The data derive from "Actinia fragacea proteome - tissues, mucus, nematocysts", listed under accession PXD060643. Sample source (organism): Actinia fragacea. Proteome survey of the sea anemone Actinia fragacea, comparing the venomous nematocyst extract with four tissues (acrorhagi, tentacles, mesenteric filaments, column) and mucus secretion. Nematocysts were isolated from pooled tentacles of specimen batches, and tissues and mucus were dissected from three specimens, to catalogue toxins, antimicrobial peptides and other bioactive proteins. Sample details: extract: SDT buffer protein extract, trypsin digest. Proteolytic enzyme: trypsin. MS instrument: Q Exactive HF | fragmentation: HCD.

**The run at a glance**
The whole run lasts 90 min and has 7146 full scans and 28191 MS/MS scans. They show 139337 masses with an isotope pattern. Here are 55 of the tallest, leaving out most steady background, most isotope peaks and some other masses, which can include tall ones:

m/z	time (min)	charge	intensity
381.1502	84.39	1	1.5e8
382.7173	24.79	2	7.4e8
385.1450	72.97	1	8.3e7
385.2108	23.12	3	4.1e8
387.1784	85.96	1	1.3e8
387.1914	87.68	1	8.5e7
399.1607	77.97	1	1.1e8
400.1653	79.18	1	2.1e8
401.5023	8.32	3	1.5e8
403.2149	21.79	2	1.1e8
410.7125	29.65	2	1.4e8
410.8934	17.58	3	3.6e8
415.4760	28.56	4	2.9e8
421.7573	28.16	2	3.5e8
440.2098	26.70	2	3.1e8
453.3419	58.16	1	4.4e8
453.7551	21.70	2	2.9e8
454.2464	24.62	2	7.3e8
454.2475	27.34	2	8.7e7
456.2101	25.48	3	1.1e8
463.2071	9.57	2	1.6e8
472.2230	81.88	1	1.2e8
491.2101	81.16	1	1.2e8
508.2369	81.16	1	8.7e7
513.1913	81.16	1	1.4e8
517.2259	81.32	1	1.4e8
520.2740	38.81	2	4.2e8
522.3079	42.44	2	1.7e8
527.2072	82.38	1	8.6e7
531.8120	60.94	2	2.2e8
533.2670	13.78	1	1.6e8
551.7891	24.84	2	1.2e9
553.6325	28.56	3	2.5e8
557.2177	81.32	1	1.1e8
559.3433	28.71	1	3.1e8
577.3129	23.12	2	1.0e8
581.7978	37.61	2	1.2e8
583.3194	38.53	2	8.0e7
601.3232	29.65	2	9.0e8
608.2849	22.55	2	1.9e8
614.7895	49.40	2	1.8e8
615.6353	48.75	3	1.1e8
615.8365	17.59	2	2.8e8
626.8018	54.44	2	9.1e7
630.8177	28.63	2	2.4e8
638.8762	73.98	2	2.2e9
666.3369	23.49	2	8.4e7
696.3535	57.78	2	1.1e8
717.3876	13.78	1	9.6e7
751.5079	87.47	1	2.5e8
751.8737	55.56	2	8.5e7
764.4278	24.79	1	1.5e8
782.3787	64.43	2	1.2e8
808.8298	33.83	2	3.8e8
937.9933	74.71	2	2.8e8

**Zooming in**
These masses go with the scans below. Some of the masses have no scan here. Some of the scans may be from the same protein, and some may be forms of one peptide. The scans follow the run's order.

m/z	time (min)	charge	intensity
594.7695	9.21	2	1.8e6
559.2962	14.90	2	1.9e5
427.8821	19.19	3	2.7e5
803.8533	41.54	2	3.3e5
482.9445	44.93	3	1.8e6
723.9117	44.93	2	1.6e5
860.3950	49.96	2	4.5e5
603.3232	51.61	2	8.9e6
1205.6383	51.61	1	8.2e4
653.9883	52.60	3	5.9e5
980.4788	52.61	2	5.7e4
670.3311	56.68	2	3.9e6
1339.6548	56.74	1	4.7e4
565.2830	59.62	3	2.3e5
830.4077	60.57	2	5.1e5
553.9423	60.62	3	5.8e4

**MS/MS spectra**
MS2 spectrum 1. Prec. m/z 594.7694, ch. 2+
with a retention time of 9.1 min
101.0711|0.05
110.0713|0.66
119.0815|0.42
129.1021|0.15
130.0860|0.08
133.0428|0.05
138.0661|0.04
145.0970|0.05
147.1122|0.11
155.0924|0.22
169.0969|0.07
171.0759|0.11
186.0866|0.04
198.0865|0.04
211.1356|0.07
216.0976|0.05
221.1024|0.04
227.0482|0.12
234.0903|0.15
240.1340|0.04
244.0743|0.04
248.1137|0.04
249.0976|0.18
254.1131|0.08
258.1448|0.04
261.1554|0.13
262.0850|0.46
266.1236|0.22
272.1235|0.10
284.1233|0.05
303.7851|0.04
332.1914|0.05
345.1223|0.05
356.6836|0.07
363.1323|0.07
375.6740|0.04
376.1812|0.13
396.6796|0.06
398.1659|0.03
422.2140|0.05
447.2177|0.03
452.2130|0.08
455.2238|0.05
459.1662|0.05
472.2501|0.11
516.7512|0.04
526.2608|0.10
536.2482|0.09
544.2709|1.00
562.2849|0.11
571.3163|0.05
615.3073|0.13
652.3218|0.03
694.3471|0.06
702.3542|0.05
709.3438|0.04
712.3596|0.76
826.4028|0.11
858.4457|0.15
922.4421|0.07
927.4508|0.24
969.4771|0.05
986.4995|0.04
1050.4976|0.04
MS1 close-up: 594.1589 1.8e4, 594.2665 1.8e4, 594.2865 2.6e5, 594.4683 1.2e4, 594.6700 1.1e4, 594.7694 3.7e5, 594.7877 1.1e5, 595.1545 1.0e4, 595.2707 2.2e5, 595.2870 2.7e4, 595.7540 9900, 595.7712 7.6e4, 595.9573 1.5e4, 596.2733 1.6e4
Peptide call: TC(+57.02)TNPAPAN(+0.98)GGK (confidence 99%)
Protein: Uncharacterized protein LOC116303960 (LOC116303960, A0A6P8IT64, Actinia tenebrosa)
Annotation: 129.1021 is y_1-H2O; 130.0860 is y_1-NH3; 133.0428 is immonium C(cam); 147.1122 is y_1; 169.0969 is int(PA); 198.0865 is int(TN-H2O); 216.0976 is int(TN); 234.0903 is a_2; 240.1340 is int(APA); 244.0743 is b_2-H2O; 261.1554 is y_3; 262.0850 is b_2; 284.1233 is int(PAN(+0.98)); 345.1223 is b_3-H2O; 356.6836 is y_8^2; 363.1323 is b_3; 376.1812 is y_4; 398.1659 is int(PAN(+0.98)GG); 447.2177 is y_5; 452.2130 is int(PAPAN(+0.98)); 455.2238 is y_10-H2O^2; 459.1662 is b_4-H2O; 544.2709 is y_6; 615.3073 is y_7; 712.3596 is y_8; 826.4028 is y_9; 927.4508 is y_10

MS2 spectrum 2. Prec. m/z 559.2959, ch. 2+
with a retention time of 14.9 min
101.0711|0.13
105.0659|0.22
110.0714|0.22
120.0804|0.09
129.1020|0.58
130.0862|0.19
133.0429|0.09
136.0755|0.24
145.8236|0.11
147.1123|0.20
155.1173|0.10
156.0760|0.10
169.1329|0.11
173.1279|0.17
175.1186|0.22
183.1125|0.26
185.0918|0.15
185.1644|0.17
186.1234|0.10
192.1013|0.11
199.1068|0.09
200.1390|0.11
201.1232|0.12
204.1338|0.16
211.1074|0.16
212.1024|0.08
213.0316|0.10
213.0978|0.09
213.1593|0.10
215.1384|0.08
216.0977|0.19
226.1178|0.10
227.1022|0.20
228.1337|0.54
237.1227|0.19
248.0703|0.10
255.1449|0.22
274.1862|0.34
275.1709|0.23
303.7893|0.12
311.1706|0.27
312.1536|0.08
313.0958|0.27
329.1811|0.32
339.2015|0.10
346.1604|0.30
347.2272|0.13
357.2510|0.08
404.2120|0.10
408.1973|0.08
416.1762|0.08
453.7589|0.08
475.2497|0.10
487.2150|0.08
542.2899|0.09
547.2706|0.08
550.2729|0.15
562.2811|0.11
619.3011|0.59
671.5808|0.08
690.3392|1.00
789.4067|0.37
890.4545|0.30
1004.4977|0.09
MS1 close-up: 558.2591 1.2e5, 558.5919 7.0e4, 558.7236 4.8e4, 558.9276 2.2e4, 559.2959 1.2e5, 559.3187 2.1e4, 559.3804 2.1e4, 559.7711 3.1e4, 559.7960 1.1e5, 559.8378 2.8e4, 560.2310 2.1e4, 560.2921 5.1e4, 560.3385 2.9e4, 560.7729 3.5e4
Peptide call: LNTVAGSAEAGK (confidence 99%)
Protein: Uncharacterized protein LOC116303960 (LOC116303960, A0A6P8IT64, Actinia tenebrosa)
Annotation: 129.1020 is y_1-H2O; 130.0862 is y_1-NH3; 147.1123 is y_1; 173.1279 is int(TV-CO); 183.1125 is int(TV-H2O); 186.1234 is y_2-H2O; 200.1390 is a_2; 201.1232 is int(TV); 204.1338 is y_2; 211.1074 is b_2-NH3; 216.0977 is int(NT); 228.1337 is b_2; 275.1709 is y_3; 311.1706 is b_3-H2O; 312.1536 is b_3-NH3; 329.1811 is b_3; 404.2120 is y_4; 475.2497 is y_5; 562.2811 is y_6; 619.3011 is y_7; 690.3392 is y_8; 789.4067 is y_9; 890.4545 is y_10; 1004.4977 is y_11

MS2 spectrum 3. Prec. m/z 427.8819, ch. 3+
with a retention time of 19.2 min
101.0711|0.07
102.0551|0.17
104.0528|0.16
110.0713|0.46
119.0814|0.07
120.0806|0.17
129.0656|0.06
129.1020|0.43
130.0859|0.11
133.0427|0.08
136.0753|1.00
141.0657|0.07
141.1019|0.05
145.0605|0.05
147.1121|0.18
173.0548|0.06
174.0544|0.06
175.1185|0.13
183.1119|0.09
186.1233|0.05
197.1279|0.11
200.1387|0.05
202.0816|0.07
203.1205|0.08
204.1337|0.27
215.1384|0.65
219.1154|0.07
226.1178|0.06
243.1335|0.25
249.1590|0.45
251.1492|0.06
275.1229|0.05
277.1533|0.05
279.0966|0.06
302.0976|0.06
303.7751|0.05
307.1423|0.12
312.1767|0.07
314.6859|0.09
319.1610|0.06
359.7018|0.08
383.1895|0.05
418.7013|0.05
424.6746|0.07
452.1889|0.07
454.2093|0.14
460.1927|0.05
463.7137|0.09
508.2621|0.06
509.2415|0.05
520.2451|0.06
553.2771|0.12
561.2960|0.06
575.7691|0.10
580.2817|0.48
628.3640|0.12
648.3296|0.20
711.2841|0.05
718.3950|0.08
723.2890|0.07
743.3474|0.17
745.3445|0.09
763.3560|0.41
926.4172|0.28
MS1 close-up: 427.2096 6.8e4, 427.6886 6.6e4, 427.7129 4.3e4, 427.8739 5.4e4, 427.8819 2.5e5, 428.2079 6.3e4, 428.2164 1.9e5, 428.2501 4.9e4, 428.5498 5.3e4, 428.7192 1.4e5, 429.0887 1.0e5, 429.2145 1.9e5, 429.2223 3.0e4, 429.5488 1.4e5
Peptide call: IELYDSNKDGK (confidence 99%)
Protein: Calbindin-32-like isoform X1 (LOC116306424, A0A6P8J2P9, Actinia tenebrosa)
Annotation: 102.0551 is immonium E; 129.1020 is y_1-H2O; 130.0859 is y_1-NH3; 136.0753 is immonium Y; 145.0605 is int(DG-CO); 147.1121 is y_1; 173.0548 is int(DG); 186.1233 is y_2-H2O; 202.0816 is int(SN); 204.1337 is y_2; 215.1384 is a_2; 243.1335 is b_2; 249.1590 is int(LY-CO); 277.1533 is int(LY); 279.0966 is int(YD); 319.1610 is y_3; 463.7137 is y_8^2; 561.2960 is y_5; 575.7691 is y_10-H2O^2; 648.3296 is y_6; 745.3445 is y_7-H2O; 763.3560 is y_7; 926.4172 is y_8

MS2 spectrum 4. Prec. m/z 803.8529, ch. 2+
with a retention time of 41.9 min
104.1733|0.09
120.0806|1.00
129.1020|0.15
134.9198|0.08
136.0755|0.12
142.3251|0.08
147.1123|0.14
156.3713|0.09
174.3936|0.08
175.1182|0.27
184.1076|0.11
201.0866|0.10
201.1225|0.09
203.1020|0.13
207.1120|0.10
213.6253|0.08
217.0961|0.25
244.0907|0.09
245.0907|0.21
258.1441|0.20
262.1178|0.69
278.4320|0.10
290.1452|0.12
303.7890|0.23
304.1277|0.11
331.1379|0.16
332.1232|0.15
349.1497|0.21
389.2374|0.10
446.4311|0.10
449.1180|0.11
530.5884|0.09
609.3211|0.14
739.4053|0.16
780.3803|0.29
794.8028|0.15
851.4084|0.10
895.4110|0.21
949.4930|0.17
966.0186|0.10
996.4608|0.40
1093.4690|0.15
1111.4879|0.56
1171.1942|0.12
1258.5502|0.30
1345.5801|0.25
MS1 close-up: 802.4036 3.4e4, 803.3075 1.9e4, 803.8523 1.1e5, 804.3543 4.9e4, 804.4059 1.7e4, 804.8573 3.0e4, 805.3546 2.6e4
Peptide call: FNSFDTDGNGYIEK (confidence 99%)
Protein: Calbindin-32-like isoform X1 (LOC116306424, A0A6P8J2P9, Actinia tenebrosa)
Annotation: 120.0806 is immonium F; 129.1020 is y_1-H2O; 136.0755 is immonium Y; 147.1123 is y_1; 245.0907 is b_2-NH3; 258.1441 is y_2-H2O; 262.1178 is b_2; 331.1379 is b_3-H2O; 332.1232 is b_3-NH3; 349.1497 is b_3; 389.2374 is y_3; 609.3211 is y_5; 780.3803 is y_7; 895.4110 is y_8; 996.4608 is y_9; 1093.4690 is y_10-H2O; 1111.4879 is y_10; 1258.5502 is y_11; 1345.5801 is y_12

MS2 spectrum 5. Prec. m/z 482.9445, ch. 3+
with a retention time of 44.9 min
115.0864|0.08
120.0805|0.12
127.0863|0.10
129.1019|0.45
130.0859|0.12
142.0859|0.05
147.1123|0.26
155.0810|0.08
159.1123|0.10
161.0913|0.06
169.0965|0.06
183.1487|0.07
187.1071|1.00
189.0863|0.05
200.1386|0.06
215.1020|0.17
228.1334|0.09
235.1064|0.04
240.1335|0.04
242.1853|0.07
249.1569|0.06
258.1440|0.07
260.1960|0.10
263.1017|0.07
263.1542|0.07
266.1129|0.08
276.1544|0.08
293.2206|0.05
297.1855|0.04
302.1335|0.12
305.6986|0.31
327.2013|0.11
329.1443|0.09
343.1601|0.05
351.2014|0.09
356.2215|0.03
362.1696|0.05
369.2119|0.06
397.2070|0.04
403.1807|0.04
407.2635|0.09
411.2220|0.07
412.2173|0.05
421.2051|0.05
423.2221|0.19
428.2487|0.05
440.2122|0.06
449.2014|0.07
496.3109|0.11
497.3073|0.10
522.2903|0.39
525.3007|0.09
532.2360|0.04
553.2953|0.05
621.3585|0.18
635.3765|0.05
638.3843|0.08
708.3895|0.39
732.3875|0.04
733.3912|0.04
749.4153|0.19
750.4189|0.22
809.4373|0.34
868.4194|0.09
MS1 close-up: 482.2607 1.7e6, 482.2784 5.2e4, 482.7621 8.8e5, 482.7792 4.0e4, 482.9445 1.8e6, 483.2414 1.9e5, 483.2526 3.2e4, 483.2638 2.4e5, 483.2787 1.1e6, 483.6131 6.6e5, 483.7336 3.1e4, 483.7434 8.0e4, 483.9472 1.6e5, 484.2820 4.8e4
Peptide call: LKEGPITSVDFIK (confidence 99%)
Protein: Calbindin-32-like isoform X1 (LOC116306424, A0A6P8J2P9, Actinia tenebrosa)
Annotation: 120.0805 is immonium F; 129.1019 is y_1-H2O; 130.0859 is y_1-NH3; 147.1123 is y_1; 242.1853 is b_2; 260.1960 is y_2; 263.1542 is b_5^2; 302.1335 is int(SVD); 362.1696 is int(VDF); 369.2119 is int(GPIT); 397.2070 is int(EGPI); 403.1807 is int(TSVD); 407.2635 is y_3; 411.2220 is b_4-NH3; 412.2173 is int(KEGP); 428.2487 is b_4; 449.2014 is int(SVDF); 497.3073 is a_5; 522.2903 is y_4; 525.3007 is b_5; 621.3585 is y_5; 638.3843 is b_6; 708.3895 is y_6; 809.4373 is y_7

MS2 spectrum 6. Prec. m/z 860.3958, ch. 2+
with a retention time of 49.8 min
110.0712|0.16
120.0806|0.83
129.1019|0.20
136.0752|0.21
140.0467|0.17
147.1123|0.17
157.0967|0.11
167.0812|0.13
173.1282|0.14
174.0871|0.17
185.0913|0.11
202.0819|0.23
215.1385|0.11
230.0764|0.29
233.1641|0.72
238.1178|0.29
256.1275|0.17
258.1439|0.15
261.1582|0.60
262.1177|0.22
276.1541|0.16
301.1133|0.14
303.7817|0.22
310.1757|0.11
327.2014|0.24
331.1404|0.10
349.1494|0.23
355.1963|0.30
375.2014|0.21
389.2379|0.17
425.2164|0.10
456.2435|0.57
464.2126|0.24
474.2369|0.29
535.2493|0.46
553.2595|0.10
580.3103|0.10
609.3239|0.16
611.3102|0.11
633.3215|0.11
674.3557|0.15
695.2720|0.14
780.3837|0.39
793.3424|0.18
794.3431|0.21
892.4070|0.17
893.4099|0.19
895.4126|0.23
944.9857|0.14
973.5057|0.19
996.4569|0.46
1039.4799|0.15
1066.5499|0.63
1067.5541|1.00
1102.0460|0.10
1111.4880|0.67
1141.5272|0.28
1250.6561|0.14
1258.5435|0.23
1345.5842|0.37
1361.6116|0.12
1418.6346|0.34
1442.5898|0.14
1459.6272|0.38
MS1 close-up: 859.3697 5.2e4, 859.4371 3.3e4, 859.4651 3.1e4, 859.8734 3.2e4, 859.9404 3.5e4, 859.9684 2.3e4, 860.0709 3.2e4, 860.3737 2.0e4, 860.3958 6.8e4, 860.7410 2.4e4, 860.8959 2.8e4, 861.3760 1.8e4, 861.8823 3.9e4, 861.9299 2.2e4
Compared with scan 4, the neutral mass is about 113.09 Da heavier. Recurring here: scan 4's y_1, y_3, y_5, y_7, y_8, y_9, y_11 and y_12. Moved by the same mass: scan 4's b_2 to 375.2014 (b_3 here).
Peptide call: IFNSFDTDGNGYIEK (confidence 99%)
Protein: Calbindin-32-like isoform X1 (LOC116306424, A0A6P8J2P9, Actinia tenebrosa)
Annotation: 120.0806 is immonium F; 129.1019 is y_1-H2O; 136.0752 is immonium Y; 147.1123 is y_1; 233.1641 is a_2; 258.1439 is y_2-H2O; 261.1582 is b_2; 276.1541 is y_2; 331.1404 is int(FNS-H2O); 349.1494 is int(FNS); 375.2014 is b_3; 389.2379 is y_3; 609.3239 is y_5; 780.3837 is y_7; 895.4126 is y_8; 996.4569 is y_9; 1258.5435 is y_11; 1345.5842 is y_12; 1442.5898 is y_13-NH3; 1459.6272 is y_13

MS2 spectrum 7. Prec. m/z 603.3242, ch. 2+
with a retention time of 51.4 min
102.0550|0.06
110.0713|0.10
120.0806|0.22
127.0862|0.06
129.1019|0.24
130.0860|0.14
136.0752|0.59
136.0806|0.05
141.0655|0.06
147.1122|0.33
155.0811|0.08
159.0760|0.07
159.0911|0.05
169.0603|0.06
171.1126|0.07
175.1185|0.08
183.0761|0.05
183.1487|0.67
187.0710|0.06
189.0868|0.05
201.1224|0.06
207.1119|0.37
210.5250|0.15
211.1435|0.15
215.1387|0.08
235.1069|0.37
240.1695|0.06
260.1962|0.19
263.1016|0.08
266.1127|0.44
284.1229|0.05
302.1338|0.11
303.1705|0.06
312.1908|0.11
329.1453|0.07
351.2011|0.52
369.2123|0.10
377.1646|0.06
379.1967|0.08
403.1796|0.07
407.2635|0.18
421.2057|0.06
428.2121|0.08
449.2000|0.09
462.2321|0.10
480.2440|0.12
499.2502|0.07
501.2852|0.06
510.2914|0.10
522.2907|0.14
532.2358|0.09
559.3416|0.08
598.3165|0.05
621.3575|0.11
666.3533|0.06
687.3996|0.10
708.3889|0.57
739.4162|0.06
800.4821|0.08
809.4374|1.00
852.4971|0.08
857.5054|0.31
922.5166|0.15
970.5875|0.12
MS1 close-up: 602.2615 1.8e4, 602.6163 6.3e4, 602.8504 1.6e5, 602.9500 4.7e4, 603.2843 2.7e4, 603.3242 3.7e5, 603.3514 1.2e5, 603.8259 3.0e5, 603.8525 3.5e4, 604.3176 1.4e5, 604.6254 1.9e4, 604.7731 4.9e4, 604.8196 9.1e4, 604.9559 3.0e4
Compared with scan 5, this peptide measures about 241.18 Da lighter. Recurring here: that scan's y_1, y_2, y_3, y_4, y_5, y_6 and y_7. Shifted by that mass: that scan's b_4 to 187.0710 (b_2 here), b_5 to 284.1229 (b_3 here).
Peptide call: EGPITSVDFIK (confidence 99%)
Protein: Calbindin-32-like isoform X1 (LOC116306424, A0A6P8J2P9, Actinia tenebrosa)
Annotation: 102.0550 is a_1; 120.0806 is immonium F; 127.0862 is int(GP-CO); 129.1019 is y_1-H2O; 130.0860 is y_1-NH3; 147.1122 is y_1; 155.0811 is int(GP); 159.0760 is a_2; 169.0603 is b_2-H2O; 183.1487 is int(PI-CO); 187.0710 is b_2; 189.0868 is int(TS); 211.1435 is int(PI); 215.1387 is int(IT); 235.1069 is int(DF-CO); 260.1962 is y_2; 263.1016 is int(DF); 266.1127 is b_3-H2O; 284.1229 is b_3; 302.1338 is int(SVD); 312.1908 is int(PIT); 369.2123 is int(GPIT); 379.1967 is b_4-H2O; 403.1796 is int(TSVD); 407.2635 is y_3; 449.2000 is int(SVDF); 480.2440 is b_5-H2O; 501.2852 is y_9-H2O^2; 510.2914 is y_9^2; 522.2907 is y_4; 621.3575 is y_5; 708.3889 is y_6; 809.4374 is y_7; 922.5166 is y_8

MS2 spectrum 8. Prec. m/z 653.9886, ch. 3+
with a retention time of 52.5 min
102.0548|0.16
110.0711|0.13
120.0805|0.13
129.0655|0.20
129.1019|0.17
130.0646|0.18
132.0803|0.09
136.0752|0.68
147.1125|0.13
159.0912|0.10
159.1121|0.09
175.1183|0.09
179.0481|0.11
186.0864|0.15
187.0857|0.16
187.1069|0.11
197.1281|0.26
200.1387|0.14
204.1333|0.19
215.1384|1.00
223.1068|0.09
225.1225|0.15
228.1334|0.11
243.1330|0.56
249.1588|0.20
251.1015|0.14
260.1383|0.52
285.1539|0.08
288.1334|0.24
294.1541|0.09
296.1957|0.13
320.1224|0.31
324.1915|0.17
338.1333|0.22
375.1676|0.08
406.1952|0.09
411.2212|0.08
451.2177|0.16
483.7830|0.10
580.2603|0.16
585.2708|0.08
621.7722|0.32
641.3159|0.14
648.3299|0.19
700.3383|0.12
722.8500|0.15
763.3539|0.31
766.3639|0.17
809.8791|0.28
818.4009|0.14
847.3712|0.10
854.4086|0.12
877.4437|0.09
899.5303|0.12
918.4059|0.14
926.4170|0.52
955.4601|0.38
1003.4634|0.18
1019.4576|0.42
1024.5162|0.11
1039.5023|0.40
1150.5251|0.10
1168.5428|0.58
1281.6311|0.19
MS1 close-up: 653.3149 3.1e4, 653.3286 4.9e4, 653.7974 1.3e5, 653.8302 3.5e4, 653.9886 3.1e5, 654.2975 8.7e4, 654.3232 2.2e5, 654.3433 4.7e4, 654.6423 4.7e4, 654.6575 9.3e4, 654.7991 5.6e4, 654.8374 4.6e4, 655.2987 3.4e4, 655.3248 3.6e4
Compared with scan 3, the neutral mass is about 678.32 Da heavier. Recurring here: that scan's y_1, y_2, y_6, y_7 and y_8.
Peptide call: ELVSSYIELYDSNKDGK (confidence 99%)
Protein: Calbindin-32-like isoform X1 (LOC116306424, A0A6P8J2P9, Actinia tenebrosa)
Annotation: 102.0548 is a_1; 129.1019 is y_1-H2O; 136.0752 is immonium Y; 147.1125 is y_1; 187.1069 is y_2-NH3; 204.1333 is y_2; 215.1384 is a_2; 223.1068 is int(SY-CO); 225.1225 is b_2-H2O; 243.1330 is b_2; 251.1015 is int(SY); 320.1224 is int(SSY-H2O); 324.1915 is b_3-H2O; 338.1333 is int(SSY); 406.1952 is int(YIE); 411.2212 is b_4-H2O; 451.2177 is int(SSYI); 641.3159 is y_11^2; 648.3299 is y_6; 722.8500 is y_12^2; 763.3539 is y_7; 766.3639 is y_13^2; 809.8791 is y_14^2; 926.4170 is y_8; 1039.5023 is y_9; 1150.5251 is y_10-H2O; 1168.5428 is y_10; 1281.6311 is y_11
Another precursor seems to contribute: TWTAM(+15.99)NTYFR/2 at m/z 653.80, with 175.1183 is y_1; 288.1334 is b_2; 700.3383 is y_5; 847.3712 is y_6; 918.4059 is y_7; 1019.4576 is y_8

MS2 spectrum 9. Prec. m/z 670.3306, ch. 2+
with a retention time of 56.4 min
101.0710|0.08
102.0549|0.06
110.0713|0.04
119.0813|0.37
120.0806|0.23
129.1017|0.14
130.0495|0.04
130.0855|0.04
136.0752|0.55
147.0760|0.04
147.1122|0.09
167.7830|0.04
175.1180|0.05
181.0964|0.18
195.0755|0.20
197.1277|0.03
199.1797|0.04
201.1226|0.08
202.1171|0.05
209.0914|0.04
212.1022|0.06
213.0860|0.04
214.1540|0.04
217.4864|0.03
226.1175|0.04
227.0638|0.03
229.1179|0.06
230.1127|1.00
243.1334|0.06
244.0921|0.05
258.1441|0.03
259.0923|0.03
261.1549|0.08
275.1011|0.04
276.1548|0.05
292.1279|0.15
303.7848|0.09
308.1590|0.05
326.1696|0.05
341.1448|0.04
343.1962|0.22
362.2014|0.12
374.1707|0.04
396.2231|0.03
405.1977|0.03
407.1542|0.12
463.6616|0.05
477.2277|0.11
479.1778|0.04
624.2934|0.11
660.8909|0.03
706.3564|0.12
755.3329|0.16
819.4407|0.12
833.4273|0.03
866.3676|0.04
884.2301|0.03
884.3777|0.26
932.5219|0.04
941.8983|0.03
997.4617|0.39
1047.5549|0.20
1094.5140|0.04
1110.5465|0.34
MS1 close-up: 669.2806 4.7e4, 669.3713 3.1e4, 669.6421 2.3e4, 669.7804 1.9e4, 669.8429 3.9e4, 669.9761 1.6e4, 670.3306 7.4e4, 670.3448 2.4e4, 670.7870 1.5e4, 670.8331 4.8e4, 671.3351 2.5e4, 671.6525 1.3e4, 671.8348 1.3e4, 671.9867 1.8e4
Peptide call: TQILEMFDTNK (confidence 99%)
Protein: Calbindin-32-like isoform X1 (LOC116306424, A0A6P8J2P9, Actinia tenebrosa)
Annotation: 101.0710 is immonium Q; 102.0549 is immonium E; 120.0806 is immonium F; 129.1017 is y_1-H2O; 130.0855 is y_1-NH3; 147.1122 is y_1; 202.1171 is a_2; 212.1022 is b_2-H2O; 213.0860 is b_2-NH3; 230.1127 is b_2; 243.1334 is int(LE); 261.1549 is y_2; 326.1696 is b_3-NH3; 343.1962 is b_3; 362.2014 is y_3; 374.1707 is int(LEM); 477.2277 is y_4; 624.2934 is y_5; 755.3329 is y_6; 866.3676 is y_7-H2O; 884.3777 is y_7; 997.4617 is y_8; 1110.5465 is y_9

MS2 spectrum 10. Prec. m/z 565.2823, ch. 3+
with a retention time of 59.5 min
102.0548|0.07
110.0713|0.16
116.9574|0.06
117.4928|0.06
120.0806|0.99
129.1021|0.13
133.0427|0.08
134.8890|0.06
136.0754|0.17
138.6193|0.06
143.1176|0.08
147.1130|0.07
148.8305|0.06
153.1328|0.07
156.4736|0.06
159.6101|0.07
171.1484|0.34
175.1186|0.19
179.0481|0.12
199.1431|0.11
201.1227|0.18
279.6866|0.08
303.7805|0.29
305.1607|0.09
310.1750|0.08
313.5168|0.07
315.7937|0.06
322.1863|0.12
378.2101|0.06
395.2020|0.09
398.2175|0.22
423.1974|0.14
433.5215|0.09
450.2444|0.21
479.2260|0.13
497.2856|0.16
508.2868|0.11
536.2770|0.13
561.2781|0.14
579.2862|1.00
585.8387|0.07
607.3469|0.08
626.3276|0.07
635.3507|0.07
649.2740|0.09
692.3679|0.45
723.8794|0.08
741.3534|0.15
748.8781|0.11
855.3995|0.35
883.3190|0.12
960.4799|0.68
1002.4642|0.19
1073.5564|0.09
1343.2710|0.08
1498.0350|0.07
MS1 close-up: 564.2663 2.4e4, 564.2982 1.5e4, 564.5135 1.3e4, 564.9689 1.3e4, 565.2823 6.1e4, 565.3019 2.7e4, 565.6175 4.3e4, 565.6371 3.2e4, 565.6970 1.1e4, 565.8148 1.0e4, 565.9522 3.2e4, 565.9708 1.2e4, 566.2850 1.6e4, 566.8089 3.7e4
Peptide call: FIHVEDNFIEQFR (confidence 99%)
Protein: Calbindin-32-like isoform X1 (LOC116306424, A0A6P8J2P9, Actinia tenebrosa)
Annotation: 102.0548 is immonium E; 110.0713 is immonium H; 120.0806 is immonium F; 175.1186 is y_1; 305.1607 is y_2-NH3; 322.1863 is y_2; 398.2175 is b_3; 450.2444 is y_3; 497.2856 is b_4; 561.2781 is y_4-H2O; 579.2862 is y_4; 626.3276 is b_5; 692.3679 is y_5; 741.3534 is b_6; 855.3995 is b_7; 1002.4642 is b_8

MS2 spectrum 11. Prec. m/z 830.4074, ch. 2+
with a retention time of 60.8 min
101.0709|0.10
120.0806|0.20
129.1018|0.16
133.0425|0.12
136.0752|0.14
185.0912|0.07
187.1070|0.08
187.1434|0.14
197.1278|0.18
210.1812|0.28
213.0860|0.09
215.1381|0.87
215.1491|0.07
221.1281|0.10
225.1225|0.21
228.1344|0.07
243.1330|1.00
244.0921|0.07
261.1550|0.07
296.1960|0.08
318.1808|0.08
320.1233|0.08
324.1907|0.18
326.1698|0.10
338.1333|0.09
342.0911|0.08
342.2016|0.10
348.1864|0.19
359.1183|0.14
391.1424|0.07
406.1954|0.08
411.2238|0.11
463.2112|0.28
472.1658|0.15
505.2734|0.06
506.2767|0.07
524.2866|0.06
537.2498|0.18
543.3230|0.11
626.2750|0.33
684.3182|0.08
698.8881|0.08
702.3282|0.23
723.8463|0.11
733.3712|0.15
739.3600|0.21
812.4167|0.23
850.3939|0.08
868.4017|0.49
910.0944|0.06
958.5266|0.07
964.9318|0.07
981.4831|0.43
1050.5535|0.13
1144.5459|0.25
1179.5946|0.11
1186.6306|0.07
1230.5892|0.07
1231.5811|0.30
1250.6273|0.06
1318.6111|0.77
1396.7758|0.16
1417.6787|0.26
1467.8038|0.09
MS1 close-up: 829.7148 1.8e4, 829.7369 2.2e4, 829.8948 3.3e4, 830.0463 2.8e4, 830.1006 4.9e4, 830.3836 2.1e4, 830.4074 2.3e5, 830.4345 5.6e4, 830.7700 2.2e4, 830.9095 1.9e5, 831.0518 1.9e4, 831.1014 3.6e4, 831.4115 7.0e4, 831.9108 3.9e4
Against scan 8, this peptide measures about 300.14 Da lighter. The peaks in common include scan 8's b_2. Moved by the same mass: that scan's y_6 to 348.1864 (y_3 here), y_7 to 463.2112 (y_4 here), y_8 to 626.2750 (y_5 here), y_9 to 739.3600 (y_6 here), y_10 to 868.4017 (y_7 here).
Peptide call: ELVSSYIELYDSNK (confidence 99%)
Protein: Calbindin-32-like isoform X1 (LOC116306424, A0A6P8J2P9, Actinia tenebrosa)
Annotation: 129.1018 is y_1-H2O; 136.0752 is immonium Y; 187.1070 is int(VS); 215.1381 is a_2; 225.1225 is b_2-H2O; 243.1330 is b_2; 261.1550 is y_2; 320.1233 is int(SSY-H2O); 324.1907 is b_3-H2O; 338.1333 is int(SSY); 342.2016 is b_3; 348.1864 is y_3; 406.1954 is int(YIE); 411.2238 is b_4-H2O; 463.2112 is y_4; 626.2750 is y_5; 739.3600 is y_6; 850.3939 is y_7-H2O; 868.4017 is y_7; 981.4831 is y_8; 1144.5459 is y_9; 1179.5946 is b_10-H2O; 1231.5811 is y_10; 1318.6111 is y_11; 1417.6787 is y_12

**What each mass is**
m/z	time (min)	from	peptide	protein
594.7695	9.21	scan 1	TC(+57.02)TNPAPAN(+0.98)GGK	Uncharacterized protein LOC116303960 (A0A6P8IT64)
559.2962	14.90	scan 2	LNTVAGSAEAGK	Uncharacterized protein LOC116303960 (A0A6P8IT64)
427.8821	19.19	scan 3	IELYDSNKDGK	Calbindin-32-like isoform X1 (A0A6P8J2P9)
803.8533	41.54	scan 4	FNSFDTDGNGYIEK	Calbindin-32-like isoform X1 (A0A6P8J2P9)
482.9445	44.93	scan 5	LKEGPITSVDFIK	Calbindin-32-like isoform X1 (A0A6P8J2P9)
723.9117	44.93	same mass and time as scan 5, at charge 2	LKEGPITSVDFIK	Calbindin-32-like isoform X1 (A0A6P8J2P9)
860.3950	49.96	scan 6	IFNSFDTDGNGYIEK	Calbindin-32-like isoform X1 (A0A6P8J2P9)
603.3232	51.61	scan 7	EGPITSVDFIK	Calbindin-32-like isoform X1 (A0A6P8J2P9)
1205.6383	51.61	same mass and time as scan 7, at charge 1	EGPITSVDFIK	Calbindin-32-like isoform X1 (A0A6P8J2P9)
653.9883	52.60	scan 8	ELVSSYIELYDSNKDGK	Calbindin-32-like isoform X1 (A0A6P8J2P9)
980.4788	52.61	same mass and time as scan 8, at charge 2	ELVSSYIELYDSNKDGK	Calbindin-32-like isoform X1 (A0A6P8J2P9)
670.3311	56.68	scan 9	TQILEMFDTNK	Calbindin-32-like isoform X1 (A0A6P8J2P9)
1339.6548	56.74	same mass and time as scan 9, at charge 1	TQILEMFDTNK	Calbindin-32-like isoform X1 (A0A6P8J2P9)
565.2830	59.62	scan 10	FIHVEDNFIEQFR	Calbindin-32-like isoform X1 (A0A6P8J2P9)
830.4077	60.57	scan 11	ELVSSYIELYDSNK	Calbindin-32-like isoform X1 (A0A6P8J2P9)
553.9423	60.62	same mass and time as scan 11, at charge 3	ELVSSYIELYDSNK	Calbindin-32-like isoform X1 (A0A6P8J2P9)

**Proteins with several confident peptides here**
- Scans 1 and 2: 2 peptides of Uncharacterized protein LOC116303960 (LOC116303960, A0A6P8IT64, Actinia tenebrosa). These scans cover residues 549-560 and 1169-1180 of its 1577 residues.
- Scans 3, 4, 5, 6, 7, 8, 9, 10 and 11: 9 peptides of Calbindin-32-like isoform X1 (LOC116306424, A0A6P8J2P9, Actinia tenebrosa). These scans cover residues 19-33, 97-109, 149-165, 174-186 and 243-253 of its 269 residues.